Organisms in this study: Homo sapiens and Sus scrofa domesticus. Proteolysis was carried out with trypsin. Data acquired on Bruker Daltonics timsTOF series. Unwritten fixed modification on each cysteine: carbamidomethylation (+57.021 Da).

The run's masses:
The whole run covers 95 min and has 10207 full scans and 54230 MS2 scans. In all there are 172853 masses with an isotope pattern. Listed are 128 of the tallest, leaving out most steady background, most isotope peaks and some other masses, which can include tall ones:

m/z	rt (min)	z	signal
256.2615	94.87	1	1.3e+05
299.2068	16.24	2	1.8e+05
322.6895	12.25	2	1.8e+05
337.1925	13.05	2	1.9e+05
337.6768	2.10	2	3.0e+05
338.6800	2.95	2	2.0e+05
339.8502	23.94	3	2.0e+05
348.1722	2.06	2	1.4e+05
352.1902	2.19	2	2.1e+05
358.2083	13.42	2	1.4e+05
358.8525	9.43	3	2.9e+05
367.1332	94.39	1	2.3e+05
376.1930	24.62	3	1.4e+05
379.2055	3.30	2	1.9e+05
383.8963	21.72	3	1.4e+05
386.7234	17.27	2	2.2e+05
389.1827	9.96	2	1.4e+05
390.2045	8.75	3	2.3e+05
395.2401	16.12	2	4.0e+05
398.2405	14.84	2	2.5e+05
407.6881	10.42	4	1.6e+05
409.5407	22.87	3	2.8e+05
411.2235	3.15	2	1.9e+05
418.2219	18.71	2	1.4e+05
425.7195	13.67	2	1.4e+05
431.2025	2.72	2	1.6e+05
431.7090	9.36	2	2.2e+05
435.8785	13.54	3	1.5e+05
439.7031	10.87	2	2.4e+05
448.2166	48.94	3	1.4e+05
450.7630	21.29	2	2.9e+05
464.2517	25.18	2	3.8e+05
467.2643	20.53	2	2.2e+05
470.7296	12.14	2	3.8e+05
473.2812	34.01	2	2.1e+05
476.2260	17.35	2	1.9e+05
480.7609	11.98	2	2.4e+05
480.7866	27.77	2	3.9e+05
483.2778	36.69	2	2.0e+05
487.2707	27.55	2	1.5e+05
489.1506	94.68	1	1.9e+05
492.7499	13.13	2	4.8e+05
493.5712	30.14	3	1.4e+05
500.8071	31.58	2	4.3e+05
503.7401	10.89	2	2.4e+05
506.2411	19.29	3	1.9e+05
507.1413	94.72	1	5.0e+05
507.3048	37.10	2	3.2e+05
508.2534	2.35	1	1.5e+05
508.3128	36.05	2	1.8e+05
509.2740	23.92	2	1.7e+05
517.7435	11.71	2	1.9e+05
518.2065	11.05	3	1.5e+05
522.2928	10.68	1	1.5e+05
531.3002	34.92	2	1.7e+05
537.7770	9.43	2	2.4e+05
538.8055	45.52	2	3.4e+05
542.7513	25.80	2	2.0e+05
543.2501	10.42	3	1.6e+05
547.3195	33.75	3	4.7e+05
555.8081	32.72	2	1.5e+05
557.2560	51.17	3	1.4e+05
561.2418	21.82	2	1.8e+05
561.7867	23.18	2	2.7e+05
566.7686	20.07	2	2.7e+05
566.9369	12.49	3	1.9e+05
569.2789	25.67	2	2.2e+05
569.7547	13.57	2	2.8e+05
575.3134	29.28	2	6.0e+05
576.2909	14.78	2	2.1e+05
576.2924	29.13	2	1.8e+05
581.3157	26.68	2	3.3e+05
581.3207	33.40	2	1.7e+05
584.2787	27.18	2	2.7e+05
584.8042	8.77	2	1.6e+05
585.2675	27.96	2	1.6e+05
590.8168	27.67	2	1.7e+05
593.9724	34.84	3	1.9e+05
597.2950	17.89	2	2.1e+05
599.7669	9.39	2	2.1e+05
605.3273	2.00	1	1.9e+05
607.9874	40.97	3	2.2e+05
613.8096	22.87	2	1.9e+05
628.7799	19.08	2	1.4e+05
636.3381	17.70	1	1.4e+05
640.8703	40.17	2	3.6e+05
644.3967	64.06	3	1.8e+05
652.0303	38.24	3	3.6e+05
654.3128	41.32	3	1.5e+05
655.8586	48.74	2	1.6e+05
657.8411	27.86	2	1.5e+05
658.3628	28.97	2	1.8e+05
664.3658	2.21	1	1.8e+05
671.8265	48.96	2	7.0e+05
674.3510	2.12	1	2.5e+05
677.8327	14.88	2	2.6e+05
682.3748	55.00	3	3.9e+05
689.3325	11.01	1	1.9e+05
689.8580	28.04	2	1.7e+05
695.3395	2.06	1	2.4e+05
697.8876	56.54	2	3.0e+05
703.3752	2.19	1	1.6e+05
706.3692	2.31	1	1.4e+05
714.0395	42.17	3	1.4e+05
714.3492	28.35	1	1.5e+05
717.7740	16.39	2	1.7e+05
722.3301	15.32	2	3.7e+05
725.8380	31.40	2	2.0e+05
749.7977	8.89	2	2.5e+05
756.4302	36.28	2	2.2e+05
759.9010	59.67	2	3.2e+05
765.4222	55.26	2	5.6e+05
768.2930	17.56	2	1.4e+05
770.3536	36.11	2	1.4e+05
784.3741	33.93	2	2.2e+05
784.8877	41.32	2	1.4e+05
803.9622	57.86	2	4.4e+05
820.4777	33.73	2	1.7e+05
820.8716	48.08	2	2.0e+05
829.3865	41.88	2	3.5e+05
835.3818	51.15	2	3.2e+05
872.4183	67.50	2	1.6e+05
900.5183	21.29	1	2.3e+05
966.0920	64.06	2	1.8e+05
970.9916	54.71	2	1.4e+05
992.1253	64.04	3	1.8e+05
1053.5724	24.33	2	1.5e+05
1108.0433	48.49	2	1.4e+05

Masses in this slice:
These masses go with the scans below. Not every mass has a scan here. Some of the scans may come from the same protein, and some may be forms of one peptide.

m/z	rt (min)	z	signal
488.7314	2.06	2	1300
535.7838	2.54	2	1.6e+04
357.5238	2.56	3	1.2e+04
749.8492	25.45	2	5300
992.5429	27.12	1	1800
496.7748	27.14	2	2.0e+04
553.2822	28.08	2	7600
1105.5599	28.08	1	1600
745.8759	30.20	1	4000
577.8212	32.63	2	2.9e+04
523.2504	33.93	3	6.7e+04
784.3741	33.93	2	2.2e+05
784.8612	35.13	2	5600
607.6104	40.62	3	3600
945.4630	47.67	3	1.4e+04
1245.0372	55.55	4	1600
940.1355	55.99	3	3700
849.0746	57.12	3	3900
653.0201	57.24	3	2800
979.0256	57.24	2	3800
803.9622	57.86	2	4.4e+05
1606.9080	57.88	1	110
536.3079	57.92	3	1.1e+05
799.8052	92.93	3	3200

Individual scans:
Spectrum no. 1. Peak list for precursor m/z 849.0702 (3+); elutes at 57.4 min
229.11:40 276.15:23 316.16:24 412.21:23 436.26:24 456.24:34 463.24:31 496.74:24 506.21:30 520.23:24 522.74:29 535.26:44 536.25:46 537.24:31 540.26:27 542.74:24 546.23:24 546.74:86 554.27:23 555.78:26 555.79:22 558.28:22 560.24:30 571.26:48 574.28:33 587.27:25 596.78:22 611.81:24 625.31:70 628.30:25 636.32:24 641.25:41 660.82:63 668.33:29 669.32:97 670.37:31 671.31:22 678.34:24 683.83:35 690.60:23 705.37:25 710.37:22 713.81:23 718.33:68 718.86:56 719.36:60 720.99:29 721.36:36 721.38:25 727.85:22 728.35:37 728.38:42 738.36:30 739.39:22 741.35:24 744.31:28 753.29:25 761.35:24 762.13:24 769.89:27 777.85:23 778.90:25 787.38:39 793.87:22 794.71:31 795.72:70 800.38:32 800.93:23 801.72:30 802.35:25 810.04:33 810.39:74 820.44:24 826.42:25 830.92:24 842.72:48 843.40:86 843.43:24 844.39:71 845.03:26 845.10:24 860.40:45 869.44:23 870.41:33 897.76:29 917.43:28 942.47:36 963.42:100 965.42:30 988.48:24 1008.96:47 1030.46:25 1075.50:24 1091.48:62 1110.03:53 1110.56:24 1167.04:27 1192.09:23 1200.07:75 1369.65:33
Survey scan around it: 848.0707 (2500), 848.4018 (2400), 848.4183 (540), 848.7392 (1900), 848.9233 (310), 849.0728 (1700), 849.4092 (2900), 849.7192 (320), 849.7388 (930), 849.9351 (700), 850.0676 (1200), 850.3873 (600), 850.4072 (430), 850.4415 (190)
Peptide candidates:
1) LDVYLSHNPAGTSVQNMFHWTQ (90%)
Peak annotations: y4 at 571.26; y5 at 718.33; y7 at 963.42; y8 at 1091.48; b8 at 942.47; b10 at 1110.56; b13++ at 678.34; b21++ at 1200.07; y8-H2O++ at 537.24; y9-NH3++ at 587.27; y14-NH3++ at 793.87; b13-H2O++ at 669.32; b14-H2O++ at 718.86; b14-NH3++ at 719.36; parent-NH3+++ at 843.40

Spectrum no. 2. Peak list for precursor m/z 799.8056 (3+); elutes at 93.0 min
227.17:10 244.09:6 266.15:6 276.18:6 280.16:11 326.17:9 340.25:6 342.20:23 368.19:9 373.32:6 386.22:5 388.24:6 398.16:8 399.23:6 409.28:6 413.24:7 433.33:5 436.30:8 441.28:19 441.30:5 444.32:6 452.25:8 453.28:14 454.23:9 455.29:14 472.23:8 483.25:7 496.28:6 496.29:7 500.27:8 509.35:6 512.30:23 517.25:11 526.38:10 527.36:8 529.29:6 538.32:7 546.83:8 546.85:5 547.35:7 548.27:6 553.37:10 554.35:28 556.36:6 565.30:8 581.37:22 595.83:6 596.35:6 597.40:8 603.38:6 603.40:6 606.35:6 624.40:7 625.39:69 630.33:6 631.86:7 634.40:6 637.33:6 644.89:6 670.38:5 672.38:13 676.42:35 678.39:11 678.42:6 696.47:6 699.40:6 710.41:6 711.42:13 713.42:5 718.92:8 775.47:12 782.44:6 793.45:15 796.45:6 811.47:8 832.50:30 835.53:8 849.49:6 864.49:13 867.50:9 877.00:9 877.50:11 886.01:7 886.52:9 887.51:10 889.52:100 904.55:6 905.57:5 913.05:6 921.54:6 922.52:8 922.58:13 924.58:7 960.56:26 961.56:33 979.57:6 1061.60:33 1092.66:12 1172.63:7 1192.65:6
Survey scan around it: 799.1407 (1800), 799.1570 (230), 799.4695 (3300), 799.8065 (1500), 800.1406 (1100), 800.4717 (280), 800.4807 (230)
Peptide candidates:
1) VPEKLDVVVIGSGFGGLAAAAILAK selected as M+2 (30%)
Peak annotations: y4 at 444.32; b3 at 326.17; b9 at 979.57; b10 at 1092.66; b10++ at 546.83; y10-NH3++ at 441.28; b9-H2O at 961.56; b10-NH3++ at 538.32

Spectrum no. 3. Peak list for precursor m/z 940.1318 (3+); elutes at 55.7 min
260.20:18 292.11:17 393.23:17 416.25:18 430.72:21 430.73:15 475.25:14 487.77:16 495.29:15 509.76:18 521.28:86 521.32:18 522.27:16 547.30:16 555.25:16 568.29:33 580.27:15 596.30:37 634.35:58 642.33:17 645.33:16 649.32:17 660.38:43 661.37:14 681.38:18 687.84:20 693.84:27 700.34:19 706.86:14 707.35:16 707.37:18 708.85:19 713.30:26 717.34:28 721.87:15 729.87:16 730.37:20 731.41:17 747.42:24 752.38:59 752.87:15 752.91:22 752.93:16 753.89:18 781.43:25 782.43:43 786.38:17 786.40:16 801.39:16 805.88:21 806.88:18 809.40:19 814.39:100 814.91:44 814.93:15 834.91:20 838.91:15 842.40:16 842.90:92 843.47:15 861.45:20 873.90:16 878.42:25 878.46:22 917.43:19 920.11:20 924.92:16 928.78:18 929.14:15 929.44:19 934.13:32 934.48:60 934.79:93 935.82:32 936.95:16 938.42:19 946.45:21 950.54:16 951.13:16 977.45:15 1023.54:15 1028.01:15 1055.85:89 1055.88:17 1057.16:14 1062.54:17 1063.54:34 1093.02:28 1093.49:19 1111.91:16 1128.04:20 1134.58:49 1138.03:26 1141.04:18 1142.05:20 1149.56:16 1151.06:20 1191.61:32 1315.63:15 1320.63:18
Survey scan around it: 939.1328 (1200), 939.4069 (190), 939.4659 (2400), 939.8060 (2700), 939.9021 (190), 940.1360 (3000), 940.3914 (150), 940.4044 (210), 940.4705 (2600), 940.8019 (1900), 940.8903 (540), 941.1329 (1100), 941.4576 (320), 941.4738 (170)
Peptide candidates:
1) HVGPGVLSMANAGPNTN[Deamidated]GSQFFICTIK (85%)
2) HVGPGVLSMANAGPNTNGSQ[Deamidated]FFICTIK (10%)
Peak annotations, assuming the first: y2 at 260.20; y4 at 521.28; y5 at 634.35; y6 at 781.43; y11 at 1315.63; y12++ at 708.85; y14++ at 814.39; y15++ at 842.90; y16++ at 878.42; b6 at 547.30; b7 at 660.38; b8 at 747.42; b9 at 878.46; b10++ at 475.25; b11 at 1063.54; b12 at 1134.58; b13 at 1191.61; b13++ at 596.30; b16++ at 752.38; b22++ at 1093.02; b23++ at 1149.56; y11-H2O++ at 649.32; y12-NH3++ at 700.34; y14-NH3++ at 805.88; y21-NH3++ at 1128.04; b9-H2O++ at 430.72; b20-H2O++ at 936.95; b23-NH3++ at 1141.04; parent-H2O+++ at 934.13

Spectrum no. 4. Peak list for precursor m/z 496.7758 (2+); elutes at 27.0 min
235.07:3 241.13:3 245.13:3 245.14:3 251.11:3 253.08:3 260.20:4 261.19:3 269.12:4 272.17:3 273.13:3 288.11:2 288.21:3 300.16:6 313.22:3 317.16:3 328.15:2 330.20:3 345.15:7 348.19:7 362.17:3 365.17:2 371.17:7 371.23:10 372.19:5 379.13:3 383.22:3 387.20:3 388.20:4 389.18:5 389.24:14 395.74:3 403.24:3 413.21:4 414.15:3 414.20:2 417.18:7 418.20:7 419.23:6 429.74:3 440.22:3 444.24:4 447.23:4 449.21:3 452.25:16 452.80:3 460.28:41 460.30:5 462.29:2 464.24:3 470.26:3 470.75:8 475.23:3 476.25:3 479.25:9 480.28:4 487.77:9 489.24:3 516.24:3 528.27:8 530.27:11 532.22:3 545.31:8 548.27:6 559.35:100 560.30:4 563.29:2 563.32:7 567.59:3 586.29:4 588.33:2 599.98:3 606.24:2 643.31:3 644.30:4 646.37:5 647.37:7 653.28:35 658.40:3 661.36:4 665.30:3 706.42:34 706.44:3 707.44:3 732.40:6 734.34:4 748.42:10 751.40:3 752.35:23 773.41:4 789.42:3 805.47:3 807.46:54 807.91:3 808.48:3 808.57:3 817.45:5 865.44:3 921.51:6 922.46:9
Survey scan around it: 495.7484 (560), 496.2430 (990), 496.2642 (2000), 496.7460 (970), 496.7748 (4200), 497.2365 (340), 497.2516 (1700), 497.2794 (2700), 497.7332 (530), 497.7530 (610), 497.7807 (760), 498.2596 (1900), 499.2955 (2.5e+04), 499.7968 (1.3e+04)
Peptide candidates:
1) ANTFVAELK (99%)
Peak annotations: y2 at 260.20; y3 at 389.24; y4 at 460.28; y5 at 559.35; y6 at 706.42; y7 at 807.46; y8 at 921.51; y8-H2O++ at 452.25; b4-NH3 at 417.18; b5-NH3 at 516.24; parent-H2O++ at 487.77; internal-VAE at 300.16; internal-TFV at 348.19; internal-TFVA at 419.23

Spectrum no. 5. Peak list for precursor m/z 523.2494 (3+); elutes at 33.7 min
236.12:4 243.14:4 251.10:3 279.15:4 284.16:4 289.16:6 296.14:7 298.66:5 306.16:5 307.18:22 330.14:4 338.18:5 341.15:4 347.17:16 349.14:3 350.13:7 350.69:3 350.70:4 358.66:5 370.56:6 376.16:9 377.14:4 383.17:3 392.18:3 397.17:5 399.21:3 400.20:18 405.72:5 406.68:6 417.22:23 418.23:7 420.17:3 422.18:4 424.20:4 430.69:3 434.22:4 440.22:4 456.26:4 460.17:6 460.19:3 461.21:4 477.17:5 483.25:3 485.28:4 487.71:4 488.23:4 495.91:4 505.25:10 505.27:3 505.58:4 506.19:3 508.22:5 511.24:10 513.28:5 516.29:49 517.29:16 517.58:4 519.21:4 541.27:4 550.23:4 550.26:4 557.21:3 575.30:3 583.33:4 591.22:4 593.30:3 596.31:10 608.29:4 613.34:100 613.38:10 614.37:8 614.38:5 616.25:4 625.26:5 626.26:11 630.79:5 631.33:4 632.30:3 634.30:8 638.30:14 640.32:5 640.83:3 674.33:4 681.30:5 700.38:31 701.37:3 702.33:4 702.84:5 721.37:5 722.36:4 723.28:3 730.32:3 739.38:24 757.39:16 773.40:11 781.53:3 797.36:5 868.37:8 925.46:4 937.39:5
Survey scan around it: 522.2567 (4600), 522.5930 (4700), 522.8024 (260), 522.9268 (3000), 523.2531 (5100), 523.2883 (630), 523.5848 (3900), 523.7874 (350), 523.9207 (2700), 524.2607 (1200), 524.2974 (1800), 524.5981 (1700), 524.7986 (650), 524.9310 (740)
Peptide candidates:
1) FQAYDWGSPVQNR (99%)
Peak annotations: y2 at 289.16; y3 at 417.22; y4 at 516.29; y5 at 613.34; y5++ at 307.18; y6 at 700.38; y6++ at 350.69; y7 at 757.39; b3 at 347.17; b5 at 625.26; b7 at 868.37; y3-H2O at 399.21; y3-NH3 at 400.20; y5-NH3 at 596.31; y5-NH3++ at 298.66; y7-H2O at 739.38; y8-H2O at 925.46; y11-NH3++ at 638.30; y12-NH3++ at 702.33; b3-NH3 at 330.14; b8-H2O at 937.39; parent-NH3+++ at 517.58; internal-AYD at 350.13

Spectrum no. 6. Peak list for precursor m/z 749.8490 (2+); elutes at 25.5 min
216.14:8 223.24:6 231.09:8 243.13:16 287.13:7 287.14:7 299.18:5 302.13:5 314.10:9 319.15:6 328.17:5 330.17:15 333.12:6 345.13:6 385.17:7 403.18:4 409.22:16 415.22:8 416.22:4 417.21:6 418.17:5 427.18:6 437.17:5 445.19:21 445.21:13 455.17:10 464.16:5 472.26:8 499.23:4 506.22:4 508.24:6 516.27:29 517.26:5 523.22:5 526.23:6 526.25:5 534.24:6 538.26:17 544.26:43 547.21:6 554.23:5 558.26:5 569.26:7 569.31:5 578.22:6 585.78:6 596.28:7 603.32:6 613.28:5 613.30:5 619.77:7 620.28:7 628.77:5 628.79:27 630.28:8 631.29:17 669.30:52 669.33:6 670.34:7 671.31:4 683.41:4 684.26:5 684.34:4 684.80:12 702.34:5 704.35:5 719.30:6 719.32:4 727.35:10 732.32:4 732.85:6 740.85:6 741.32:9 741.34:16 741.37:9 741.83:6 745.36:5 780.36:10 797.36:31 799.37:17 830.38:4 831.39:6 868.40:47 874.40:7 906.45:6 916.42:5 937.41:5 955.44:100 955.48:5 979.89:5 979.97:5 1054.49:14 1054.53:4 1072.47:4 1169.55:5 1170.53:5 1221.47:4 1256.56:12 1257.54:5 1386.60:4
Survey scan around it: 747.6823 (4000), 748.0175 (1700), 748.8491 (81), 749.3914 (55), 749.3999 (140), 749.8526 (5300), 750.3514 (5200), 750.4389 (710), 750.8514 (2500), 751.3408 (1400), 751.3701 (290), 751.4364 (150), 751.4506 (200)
Peptide candidates:
1) [Acetyl]-TASELSKSMESMR (80%)
Peak annotations: y7 at 868.40; y8 at 955.44; b3 at 302.13; b5 at 544.26; b6 at 631.29; y8-H2O at 937.41; y12-H2O++ at 669.30; b5-H2O at 526.25; b6-H2O at 613.28; b7-H2O at 741.37; a5 at 516.27; parent-H2O++ at 740.85; parent-NH3++ at 741.34; internal-SEL at 330.17

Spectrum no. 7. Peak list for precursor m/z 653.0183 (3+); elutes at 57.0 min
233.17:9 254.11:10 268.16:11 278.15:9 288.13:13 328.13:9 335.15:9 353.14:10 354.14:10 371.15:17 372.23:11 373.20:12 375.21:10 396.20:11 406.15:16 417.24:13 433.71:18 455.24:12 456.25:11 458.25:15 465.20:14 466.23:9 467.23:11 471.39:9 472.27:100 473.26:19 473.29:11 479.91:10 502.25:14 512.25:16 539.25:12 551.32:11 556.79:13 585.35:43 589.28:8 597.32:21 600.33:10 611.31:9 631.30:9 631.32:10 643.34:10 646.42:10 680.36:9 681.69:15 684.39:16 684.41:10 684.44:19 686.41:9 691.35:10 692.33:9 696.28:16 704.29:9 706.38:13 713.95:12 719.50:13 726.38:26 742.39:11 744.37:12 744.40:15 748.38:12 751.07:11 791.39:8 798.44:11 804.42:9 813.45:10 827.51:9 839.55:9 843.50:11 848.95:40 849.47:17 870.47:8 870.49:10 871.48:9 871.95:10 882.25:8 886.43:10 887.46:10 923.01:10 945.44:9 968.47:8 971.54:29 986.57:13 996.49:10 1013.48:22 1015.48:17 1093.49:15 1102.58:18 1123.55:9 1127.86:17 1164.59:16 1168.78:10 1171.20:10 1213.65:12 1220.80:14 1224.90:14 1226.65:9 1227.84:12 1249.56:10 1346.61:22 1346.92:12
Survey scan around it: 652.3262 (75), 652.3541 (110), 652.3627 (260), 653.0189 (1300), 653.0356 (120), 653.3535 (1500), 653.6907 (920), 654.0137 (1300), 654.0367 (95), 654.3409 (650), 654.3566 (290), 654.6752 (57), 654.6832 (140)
Peptide candidates:
1) IFPGDTILETGEVIPPMK (99%)
Peak annotations: y2 at 278.15; y3 at 375.21; y4 at 472.27; y5 at 585.35; y6 at 684.41; y7 at 813.45; y8 at 870.47; y9 at 971.54; y11 at 1213.65; y16++ at 848.95; b6 at 631.30; b7 at 744.40; b5-H2O at 512.25; b7-H2O at 726.38; a2 at 233.17; internal-PGDTIL at 597.32

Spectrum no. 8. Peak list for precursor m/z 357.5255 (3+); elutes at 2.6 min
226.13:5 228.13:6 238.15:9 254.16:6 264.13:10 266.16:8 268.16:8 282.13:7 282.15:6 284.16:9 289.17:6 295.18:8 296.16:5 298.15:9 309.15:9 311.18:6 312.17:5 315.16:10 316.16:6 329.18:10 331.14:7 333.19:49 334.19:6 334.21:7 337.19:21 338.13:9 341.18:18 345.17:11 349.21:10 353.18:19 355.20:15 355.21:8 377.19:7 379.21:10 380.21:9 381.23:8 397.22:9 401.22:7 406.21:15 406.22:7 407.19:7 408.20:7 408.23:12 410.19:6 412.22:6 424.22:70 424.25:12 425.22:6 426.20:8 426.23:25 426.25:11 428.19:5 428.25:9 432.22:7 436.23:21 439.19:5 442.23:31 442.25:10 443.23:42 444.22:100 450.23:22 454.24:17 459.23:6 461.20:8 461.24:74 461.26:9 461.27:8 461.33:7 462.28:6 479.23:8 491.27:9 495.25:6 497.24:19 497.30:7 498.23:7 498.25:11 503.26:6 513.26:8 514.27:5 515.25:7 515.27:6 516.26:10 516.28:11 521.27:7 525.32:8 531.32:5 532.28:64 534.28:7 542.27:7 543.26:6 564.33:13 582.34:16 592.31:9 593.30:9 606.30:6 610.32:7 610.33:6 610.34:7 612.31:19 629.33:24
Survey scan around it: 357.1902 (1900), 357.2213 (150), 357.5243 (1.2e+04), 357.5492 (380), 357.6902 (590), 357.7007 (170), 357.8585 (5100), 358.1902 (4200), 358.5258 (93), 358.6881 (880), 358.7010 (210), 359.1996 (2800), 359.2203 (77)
Peptide candidates:
1) AVPSSPAGSAAR (90%)
Peak annotations: y5 at 461.24; y6 at 532.28; y7 at 629.33; b3 at 268.16; b4 at 355.20; b5 at 442.23; b7 at 610.32; y5-H2O at 443.23; y5-NH3 at 444.22; y6-H2O at 514.27; y6-NH3 at 515.25; y7-NH3 at 612.31; y11-H2O++ at 491.27; b4-H2O at 337.19; b5-H2O at 424.22; b6-H2O at 521.27; b7-H2O at 592.31

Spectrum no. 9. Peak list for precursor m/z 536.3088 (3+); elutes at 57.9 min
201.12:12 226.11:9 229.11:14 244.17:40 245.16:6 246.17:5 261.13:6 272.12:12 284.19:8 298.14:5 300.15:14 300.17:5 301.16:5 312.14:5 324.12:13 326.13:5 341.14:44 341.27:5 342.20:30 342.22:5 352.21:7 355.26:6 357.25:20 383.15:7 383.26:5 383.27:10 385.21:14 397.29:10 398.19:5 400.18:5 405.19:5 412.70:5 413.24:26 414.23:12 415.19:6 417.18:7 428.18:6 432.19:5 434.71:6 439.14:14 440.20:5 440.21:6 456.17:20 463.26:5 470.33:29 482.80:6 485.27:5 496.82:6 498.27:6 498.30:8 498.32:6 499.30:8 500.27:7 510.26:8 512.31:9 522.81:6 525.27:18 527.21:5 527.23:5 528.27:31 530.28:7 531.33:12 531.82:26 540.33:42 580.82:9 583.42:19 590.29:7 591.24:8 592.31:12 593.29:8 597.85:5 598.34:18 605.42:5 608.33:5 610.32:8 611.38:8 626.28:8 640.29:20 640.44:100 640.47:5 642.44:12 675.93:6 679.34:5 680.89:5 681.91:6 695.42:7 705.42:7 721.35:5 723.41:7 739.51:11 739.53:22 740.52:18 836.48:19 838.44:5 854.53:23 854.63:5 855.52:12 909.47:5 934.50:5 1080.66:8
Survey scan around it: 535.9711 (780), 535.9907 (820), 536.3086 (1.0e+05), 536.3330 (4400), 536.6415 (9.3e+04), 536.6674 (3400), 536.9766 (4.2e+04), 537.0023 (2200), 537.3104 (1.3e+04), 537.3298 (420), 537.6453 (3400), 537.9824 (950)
Peptide candidates:
1) DLLADPQDVGLLLPK (99%)
Peak annotations: y2 at 244.17; y3 at 357.25; y4 at 470.33; y5 at 583.42; y6 at 640.44; y7 at 739.51; y8 at 854.53; y10++ at 540.33; b3 at 342.20; b4 at 413.24; b5 at 528.27; y9-H2O++ at 482.80; y10-H2O++ at 531.33; y10-NH3++ at 531.82; y13-H2O++ at 680.89; b5-H2O at 510.26; a2 at 201.12; a5 at 500.27; internal-DVG at 272.12; internal-GLL at 284.19; internal-DPQ at 341.14; internal-VGLL at 383.27; internal-PQDV at 440.21; internal-DPQD at 456.17; internal-PQDVGL at 610.32

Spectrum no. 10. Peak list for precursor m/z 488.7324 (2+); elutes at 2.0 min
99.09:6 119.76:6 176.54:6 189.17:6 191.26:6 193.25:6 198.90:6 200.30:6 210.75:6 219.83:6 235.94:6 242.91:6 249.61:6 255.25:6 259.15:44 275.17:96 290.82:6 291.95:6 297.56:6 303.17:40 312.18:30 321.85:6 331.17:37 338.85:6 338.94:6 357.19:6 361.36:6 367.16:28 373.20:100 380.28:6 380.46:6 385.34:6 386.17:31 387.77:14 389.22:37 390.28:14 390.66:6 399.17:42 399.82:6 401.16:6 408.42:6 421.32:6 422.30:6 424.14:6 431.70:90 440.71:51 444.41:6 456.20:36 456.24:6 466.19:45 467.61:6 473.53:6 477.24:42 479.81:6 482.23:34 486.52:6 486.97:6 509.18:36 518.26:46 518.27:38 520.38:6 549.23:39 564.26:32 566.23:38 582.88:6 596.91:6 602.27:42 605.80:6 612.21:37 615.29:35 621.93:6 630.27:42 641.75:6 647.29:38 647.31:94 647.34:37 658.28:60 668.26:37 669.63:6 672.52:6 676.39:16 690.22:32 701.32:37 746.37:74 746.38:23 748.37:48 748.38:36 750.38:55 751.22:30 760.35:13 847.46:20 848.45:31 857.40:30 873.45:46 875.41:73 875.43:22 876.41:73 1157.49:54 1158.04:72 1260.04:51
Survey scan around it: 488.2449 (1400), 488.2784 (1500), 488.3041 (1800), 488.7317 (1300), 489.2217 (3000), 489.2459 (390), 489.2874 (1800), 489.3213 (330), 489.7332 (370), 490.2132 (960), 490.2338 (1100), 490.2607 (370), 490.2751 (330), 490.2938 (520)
Peptide candidates:
1) TEVEENQK (99%)
Peak annotations: y2 at 275.17; y3 at 389.22; y4 at 518.26; y5 at 647.31; y6 at 746.37; y7 at 875.41; y5-NH3 at 630.27; y7-H2O at 857.40; y7 M+1 at 876.41

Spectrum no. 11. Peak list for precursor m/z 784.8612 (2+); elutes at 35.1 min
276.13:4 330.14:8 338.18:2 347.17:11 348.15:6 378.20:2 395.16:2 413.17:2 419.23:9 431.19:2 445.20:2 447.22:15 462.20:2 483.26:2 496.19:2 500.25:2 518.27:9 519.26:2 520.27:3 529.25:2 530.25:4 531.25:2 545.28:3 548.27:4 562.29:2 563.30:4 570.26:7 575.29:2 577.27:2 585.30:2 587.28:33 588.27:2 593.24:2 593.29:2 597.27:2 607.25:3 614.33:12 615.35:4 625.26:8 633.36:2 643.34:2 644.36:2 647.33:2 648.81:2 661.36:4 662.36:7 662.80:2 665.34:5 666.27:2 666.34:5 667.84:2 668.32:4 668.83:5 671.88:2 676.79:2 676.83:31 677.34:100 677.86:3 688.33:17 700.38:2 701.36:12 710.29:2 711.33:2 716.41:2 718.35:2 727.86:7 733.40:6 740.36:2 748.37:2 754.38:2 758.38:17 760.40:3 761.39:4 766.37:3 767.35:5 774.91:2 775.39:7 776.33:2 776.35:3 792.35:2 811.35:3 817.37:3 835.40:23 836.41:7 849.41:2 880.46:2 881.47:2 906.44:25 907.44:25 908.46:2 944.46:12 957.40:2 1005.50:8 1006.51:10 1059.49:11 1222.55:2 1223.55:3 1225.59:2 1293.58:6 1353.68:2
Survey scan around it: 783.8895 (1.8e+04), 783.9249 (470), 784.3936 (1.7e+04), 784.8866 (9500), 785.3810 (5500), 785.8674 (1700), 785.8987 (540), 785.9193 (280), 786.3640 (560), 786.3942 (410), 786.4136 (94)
Relative to scan 5, the neutral mass is about 0.98 Da heavier. The peaks in common include scan 5's b3 and b5. Shifted by that mass: that scan's y5 to 614.33, y6 to 701.36, y7 to 758.38.
Peptide candidates:
1) FQAYDWGSPVQN[Deamidated]R (80%)
2) FQAYDWGSPVQ[Deamidated]NR (20%)
Peak annotations, assuming the first: y5 at 614.33; y6 at 701.36; y7 at 758.38; y8 at 944.46; y9 at 1059.49; y9++ at 530.25; y10 at 1222.55; y11 at 1293.58; y12++ at 711.33; b2 at 276.13; b3 at 347.17; b5 at 625.26; b6 at 811.35; y4-NH3 at 500.25; y7-H2O at 740.36; b3-NH3 at 330.14; b5-H2O at 607.25; a5 at 597.27; parent-NH3++ at 776.35; y10 M+1 at 1223.55

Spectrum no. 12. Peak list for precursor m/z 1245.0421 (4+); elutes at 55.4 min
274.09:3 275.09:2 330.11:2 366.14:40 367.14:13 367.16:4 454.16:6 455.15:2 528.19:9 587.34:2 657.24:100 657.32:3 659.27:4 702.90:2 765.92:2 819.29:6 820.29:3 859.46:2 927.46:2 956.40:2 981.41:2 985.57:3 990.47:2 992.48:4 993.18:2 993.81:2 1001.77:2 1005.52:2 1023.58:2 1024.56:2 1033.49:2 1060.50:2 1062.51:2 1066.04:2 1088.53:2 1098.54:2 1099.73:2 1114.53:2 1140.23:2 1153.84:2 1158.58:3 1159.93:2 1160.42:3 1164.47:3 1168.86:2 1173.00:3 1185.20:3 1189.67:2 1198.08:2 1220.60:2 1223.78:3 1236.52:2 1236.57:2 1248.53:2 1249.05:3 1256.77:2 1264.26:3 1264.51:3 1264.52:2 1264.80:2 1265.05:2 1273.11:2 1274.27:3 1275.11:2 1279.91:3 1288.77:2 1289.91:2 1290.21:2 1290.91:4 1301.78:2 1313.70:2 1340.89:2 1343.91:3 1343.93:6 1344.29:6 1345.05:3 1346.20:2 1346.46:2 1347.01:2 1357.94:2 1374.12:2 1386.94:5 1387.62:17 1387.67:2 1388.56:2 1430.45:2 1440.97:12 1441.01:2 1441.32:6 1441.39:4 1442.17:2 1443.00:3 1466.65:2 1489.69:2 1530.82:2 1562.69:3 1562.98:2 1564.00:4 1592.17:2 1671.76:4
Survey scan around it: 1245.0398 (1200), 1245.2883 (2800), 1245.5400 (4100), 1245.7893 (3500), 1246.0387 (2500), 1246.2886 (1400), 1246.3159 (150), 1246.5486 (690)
Peptide candidates: unassigned

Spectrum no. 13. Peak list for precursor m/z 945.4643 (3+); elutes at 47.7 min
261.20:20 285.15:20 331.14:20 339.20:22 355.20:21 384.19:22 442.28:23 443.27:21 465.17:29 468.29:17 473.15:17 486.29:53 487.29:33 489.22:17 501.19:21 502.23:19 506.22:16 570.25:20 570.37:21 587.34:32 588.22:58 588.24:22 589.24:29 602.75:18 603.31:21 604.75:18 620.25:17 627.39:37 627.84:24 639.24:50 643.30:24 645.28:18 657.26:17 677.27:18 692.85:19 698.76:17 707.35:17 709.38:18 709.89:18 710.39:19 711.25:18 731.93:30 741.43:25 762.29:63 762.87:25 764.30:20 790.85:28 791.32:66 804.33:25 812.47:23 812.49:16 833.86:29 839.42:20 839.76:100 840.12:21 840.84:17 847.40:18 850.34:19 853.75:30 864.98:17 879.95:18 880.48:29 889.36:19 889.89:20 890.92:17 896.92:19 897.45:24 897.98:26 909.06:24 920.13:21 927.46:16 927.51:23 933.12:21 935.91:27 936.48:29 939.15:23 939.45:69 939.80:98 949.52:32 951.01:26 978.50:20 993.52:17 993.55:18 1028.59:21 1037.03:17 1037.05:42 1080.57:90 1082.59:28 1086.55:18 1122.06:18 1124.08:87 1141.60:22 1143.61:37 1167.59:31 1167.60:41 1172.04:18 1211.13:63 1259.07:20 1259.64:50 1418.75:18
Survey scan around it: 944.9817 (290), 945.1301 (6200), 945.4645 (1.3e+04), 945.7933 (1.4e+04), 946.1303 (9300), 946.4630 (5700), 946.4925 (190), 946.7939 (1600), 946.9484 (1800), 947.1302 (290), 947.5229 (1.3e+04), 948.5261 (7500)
Peptide candidates:
1) GSGDPSSSSSSGN[Deamidated]PLVYLDVDANGKPLGR (75%)
Peak annotations: y4 at 442.28; y5 at 570.37; y6 at 627.39; y7 at 741.43; y8 at 812.47; y9 at 927.51; y11 at 1141.60; y12++ at 627.84; y13++ at 709.38; y19++ at 993.52; y20++ at 1037.03; y21++ at 1080.57; y22++ at 1124.08; y23++ at 1167.59; y25++ at 1259.64; b6 at 501.19; b7 at 588.22; b9 at 762.29; b8-H2O at 657.26; parent-H2O+++ at 939.45

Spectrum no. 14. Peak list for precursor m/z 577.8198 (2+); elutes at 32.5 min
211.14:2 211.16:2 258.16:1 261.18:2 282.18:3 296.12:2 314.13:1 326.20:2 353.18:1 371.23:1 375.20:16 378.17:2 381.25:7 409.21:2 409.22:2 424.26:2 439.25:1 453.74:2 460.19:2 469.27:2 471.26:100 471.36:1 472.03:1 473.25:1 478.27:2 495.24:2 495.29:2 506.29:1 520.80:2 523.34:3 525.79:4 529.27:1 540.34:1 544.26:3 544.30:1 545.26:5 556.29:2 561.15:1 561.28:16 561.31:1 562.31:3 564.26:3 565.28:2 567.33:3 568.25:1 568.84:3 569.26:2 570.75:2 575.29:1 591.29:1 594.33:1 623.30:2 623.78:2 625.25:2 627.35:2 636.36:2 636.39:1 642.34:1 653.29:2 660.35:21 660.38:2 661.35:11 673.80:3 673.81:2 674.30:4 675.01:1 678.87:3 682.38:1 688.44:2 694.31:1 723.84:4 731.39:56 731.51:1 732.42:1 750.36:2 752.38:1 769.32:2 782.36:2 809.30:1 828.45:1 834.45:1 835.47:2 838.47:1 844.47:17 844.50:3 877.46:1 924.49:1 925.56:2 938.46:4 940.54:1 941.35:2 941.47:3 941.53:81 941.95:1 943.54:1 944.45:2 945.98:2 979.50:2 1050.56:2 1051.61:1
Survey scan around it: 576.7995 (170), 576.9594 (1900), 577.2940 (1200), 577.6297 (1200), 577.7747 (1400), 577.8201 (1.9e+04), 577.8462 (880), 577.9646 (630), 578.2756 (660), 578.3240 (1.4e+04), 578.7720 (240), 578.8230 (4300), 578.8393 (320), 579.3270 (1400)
Peptide candidates:
1) NVPIAVWNGGK (99%)
Peak annotations: y4 at 375.20; y5 at 561.28; y6 at 660.35; y7 at 731.39; y8 at 844.47; y9 at 941.53; y9++ at 471.26; y10++ at 520.80; b4 at 424.26; b5 at 495.29; y5-NH3 at 544.26; y9-NH3 at 924.49; b5-NH3 at 478.27; b8-NH3 at 877.46; internal-PIA at 282.18; internal-VPIA at 381.25

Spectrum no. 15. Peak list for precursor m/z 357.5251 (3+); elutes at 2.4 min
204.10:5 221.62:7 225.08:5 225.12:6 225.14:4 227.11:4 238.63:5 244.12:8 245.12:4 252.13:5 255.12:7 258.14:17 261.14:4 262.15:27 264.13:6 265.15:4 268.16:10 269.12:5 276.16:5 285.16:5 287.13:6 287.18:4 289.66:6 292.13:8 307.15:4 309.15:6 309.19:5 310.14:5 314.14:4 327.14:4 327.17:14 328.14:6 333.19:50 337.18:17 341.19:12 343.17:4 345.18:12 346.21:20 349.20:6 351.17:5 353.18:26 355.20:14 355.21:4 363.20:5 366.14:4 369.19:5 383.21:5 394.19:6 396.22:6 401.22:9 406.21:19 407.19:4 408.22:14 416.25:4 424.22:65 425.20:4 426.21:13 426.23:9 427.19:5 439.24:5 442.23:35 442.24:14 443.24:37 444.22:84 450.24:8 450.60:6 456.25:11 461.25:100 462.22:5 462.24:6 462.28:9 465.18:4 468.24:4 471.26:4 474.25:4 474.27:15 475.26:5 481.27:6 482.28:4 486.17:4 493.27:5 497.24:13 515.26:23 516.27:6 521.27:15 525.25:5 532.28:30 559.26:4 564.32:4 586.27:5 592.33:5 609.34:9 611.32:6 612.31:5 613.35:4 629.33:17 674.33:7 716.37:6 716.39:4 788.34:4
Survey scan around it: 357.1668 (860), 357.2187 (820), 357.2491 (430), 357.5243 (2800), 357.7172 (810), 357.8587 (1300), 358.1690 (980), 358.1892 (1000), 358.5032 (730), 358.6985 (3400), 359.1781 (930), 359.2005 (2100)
Same precursor as scan 8 and at about the same time. Shared peaks include that scan's b3, b4, b5, y5, y6 and y7.
Peptide candidates:
1) AVPSSPAGSAAR (90%)
Peak annotations: y5 at 461.25; y6 at 532.28; y7 at 629.33; y8 at 716.37; b3 at 268.16; b4 at 355.20; b5 at 442.23; y5-H2O at 443.24; y5-NH3 at 444.22; y6-NH3 at 515.26; y7-H2O at 611.32; y7-NH3 at 612.31; b4-H2O at 337.18; b5-H2O at 424.22; b6-H2O at 521.27; internal-AGSA at 287.13

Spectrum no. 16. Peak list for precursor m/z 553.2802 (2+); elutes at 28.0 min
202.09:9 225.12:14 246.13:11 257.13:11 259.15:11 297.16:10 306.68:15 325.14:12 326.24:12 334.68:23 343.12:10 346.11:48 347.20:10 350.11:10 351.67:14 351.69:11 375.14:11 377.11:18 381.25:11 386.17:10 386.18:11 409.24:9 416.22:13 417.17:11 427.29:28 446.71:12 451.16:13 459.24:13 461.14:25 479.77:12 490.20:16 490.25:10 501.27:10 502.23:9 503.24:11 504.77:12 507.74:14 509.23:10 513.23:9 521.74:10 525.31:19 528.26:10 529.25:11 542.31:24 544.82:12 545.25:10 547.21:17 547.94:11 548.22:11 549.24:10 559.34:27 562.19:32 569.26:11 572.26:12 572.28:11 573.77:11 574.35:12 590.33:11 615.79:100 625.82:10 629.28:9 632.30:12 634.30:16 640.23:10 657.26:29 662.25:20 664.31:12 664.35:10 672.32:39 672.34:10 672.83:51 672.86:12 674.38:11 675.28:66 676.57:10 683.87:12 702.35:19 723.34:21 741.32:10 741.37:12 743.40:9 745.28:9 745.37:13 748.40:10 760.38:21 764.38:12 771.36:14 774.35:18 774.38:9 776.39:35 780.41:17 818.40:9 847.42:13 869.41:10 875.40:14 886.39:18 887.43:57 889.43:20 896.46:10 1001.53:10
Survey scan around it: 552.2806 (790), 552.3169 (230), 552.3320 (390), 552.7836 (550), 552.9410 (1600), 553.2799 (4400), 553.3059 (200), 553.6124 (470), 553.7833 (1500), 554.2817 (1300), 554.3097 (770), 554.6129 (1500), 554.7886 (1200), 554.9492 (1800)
Peptide candidates:
1) IVITDCGQLS (90%)
Peak annotations: y3 at 347.20; b3 at 326.24; b4 at 427.29; b5 at 542.31; b6 at 702.35; b8 at 887.43; y5-NH3 at 547.21; y6-NH3 at 662.25; y8-H2O at 875.40; b7-H2O at 741.37; b8-H2O at 869.41

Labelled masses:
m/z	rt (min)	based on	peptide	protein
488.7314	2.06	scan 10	TEVEENQK	UGGT1
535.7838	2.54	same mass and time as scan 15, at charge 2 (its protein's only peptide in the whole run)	AVPSSPAGSAAR	CCDC117 (rests on one peptide)
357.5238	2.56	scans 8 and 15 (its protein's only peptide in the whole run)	AVPSSPAGSAAR	CCDC117 (rests on one peptide)
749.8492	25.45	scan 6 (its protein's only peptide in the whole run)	[Acetyl]-TASELSKSMESMR (uncertain)	ODF2, if the peptide is right (rests on one peptide)
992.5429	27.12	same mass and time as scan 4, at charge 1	ANTFVAELK	MDH2
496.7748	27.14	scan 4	ANTFVAELK	MDH2
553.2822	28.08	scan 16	IVITDCGQLS	PPIF
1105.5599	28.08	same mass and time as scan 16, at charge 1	IVITDCGQLS	PPIF
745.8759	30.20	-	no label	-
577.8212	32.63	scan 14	NVPIAVWNGGK	LIPF
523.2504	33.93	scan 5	FQAYDWGSPVQNR	LIPF
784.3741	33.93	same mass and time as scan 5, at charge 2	FQAYDWGSPVQNR	LIPF
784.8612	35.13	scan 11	FQAYDWGSPVQN[Deamidated]R (site uncertain)	LIPF
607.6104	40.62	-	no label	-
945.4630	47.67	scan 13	GSGDPSSSSSSGN[Deamidated]PLVYLDVDANGKPLGR (uncertain)	PPIF, if the peptide is right
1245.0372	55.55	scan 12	no label	-
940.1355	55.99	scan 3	HVGPGVLSMANAGPNTN[Deamidated]GSQFFICTIK (site uncertain)	PPIF
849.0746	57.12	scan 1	LDVYLSHNPAGTSVQNMFHWTQ	LIPF
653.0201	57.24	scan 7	IFPGDTILETGEVIPPMK	NDUFB6
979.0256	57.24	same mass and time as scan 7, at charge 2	IFPGDTILETGEVIPPMK	NDUFB6
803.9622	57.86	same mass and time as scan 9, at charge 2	DLLADPQDVGLLLPK	LIPF
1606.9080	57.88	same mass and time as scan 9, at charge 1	DLLADPQDVGLLLPK	LIPF
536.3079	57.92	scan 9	DLLADPQDVGLLLPK	LIPF
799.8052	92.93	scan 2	VPEKLDVVVIGSGFGGLAAAAILAK selected as M+2 (only a guess)	RETSAT, if the peptide is right

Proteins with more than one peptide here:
- Scans 1, 5, 9, 11 and 14: 4 peptides of Gastric triacylglycerol lipase (LIPF, P07098). These scans cover residues 275-296, 303-315 and 332-357 of its 398 residues.
- Scans 3 and 16: 2 peptides of Peptidyl-prolyl cis-trans isomerase F, mitochondrial (PPIF, P30405). These scans cover residues 134-160 and 198-207 of its 207 residues. Scan 13 may belong here too.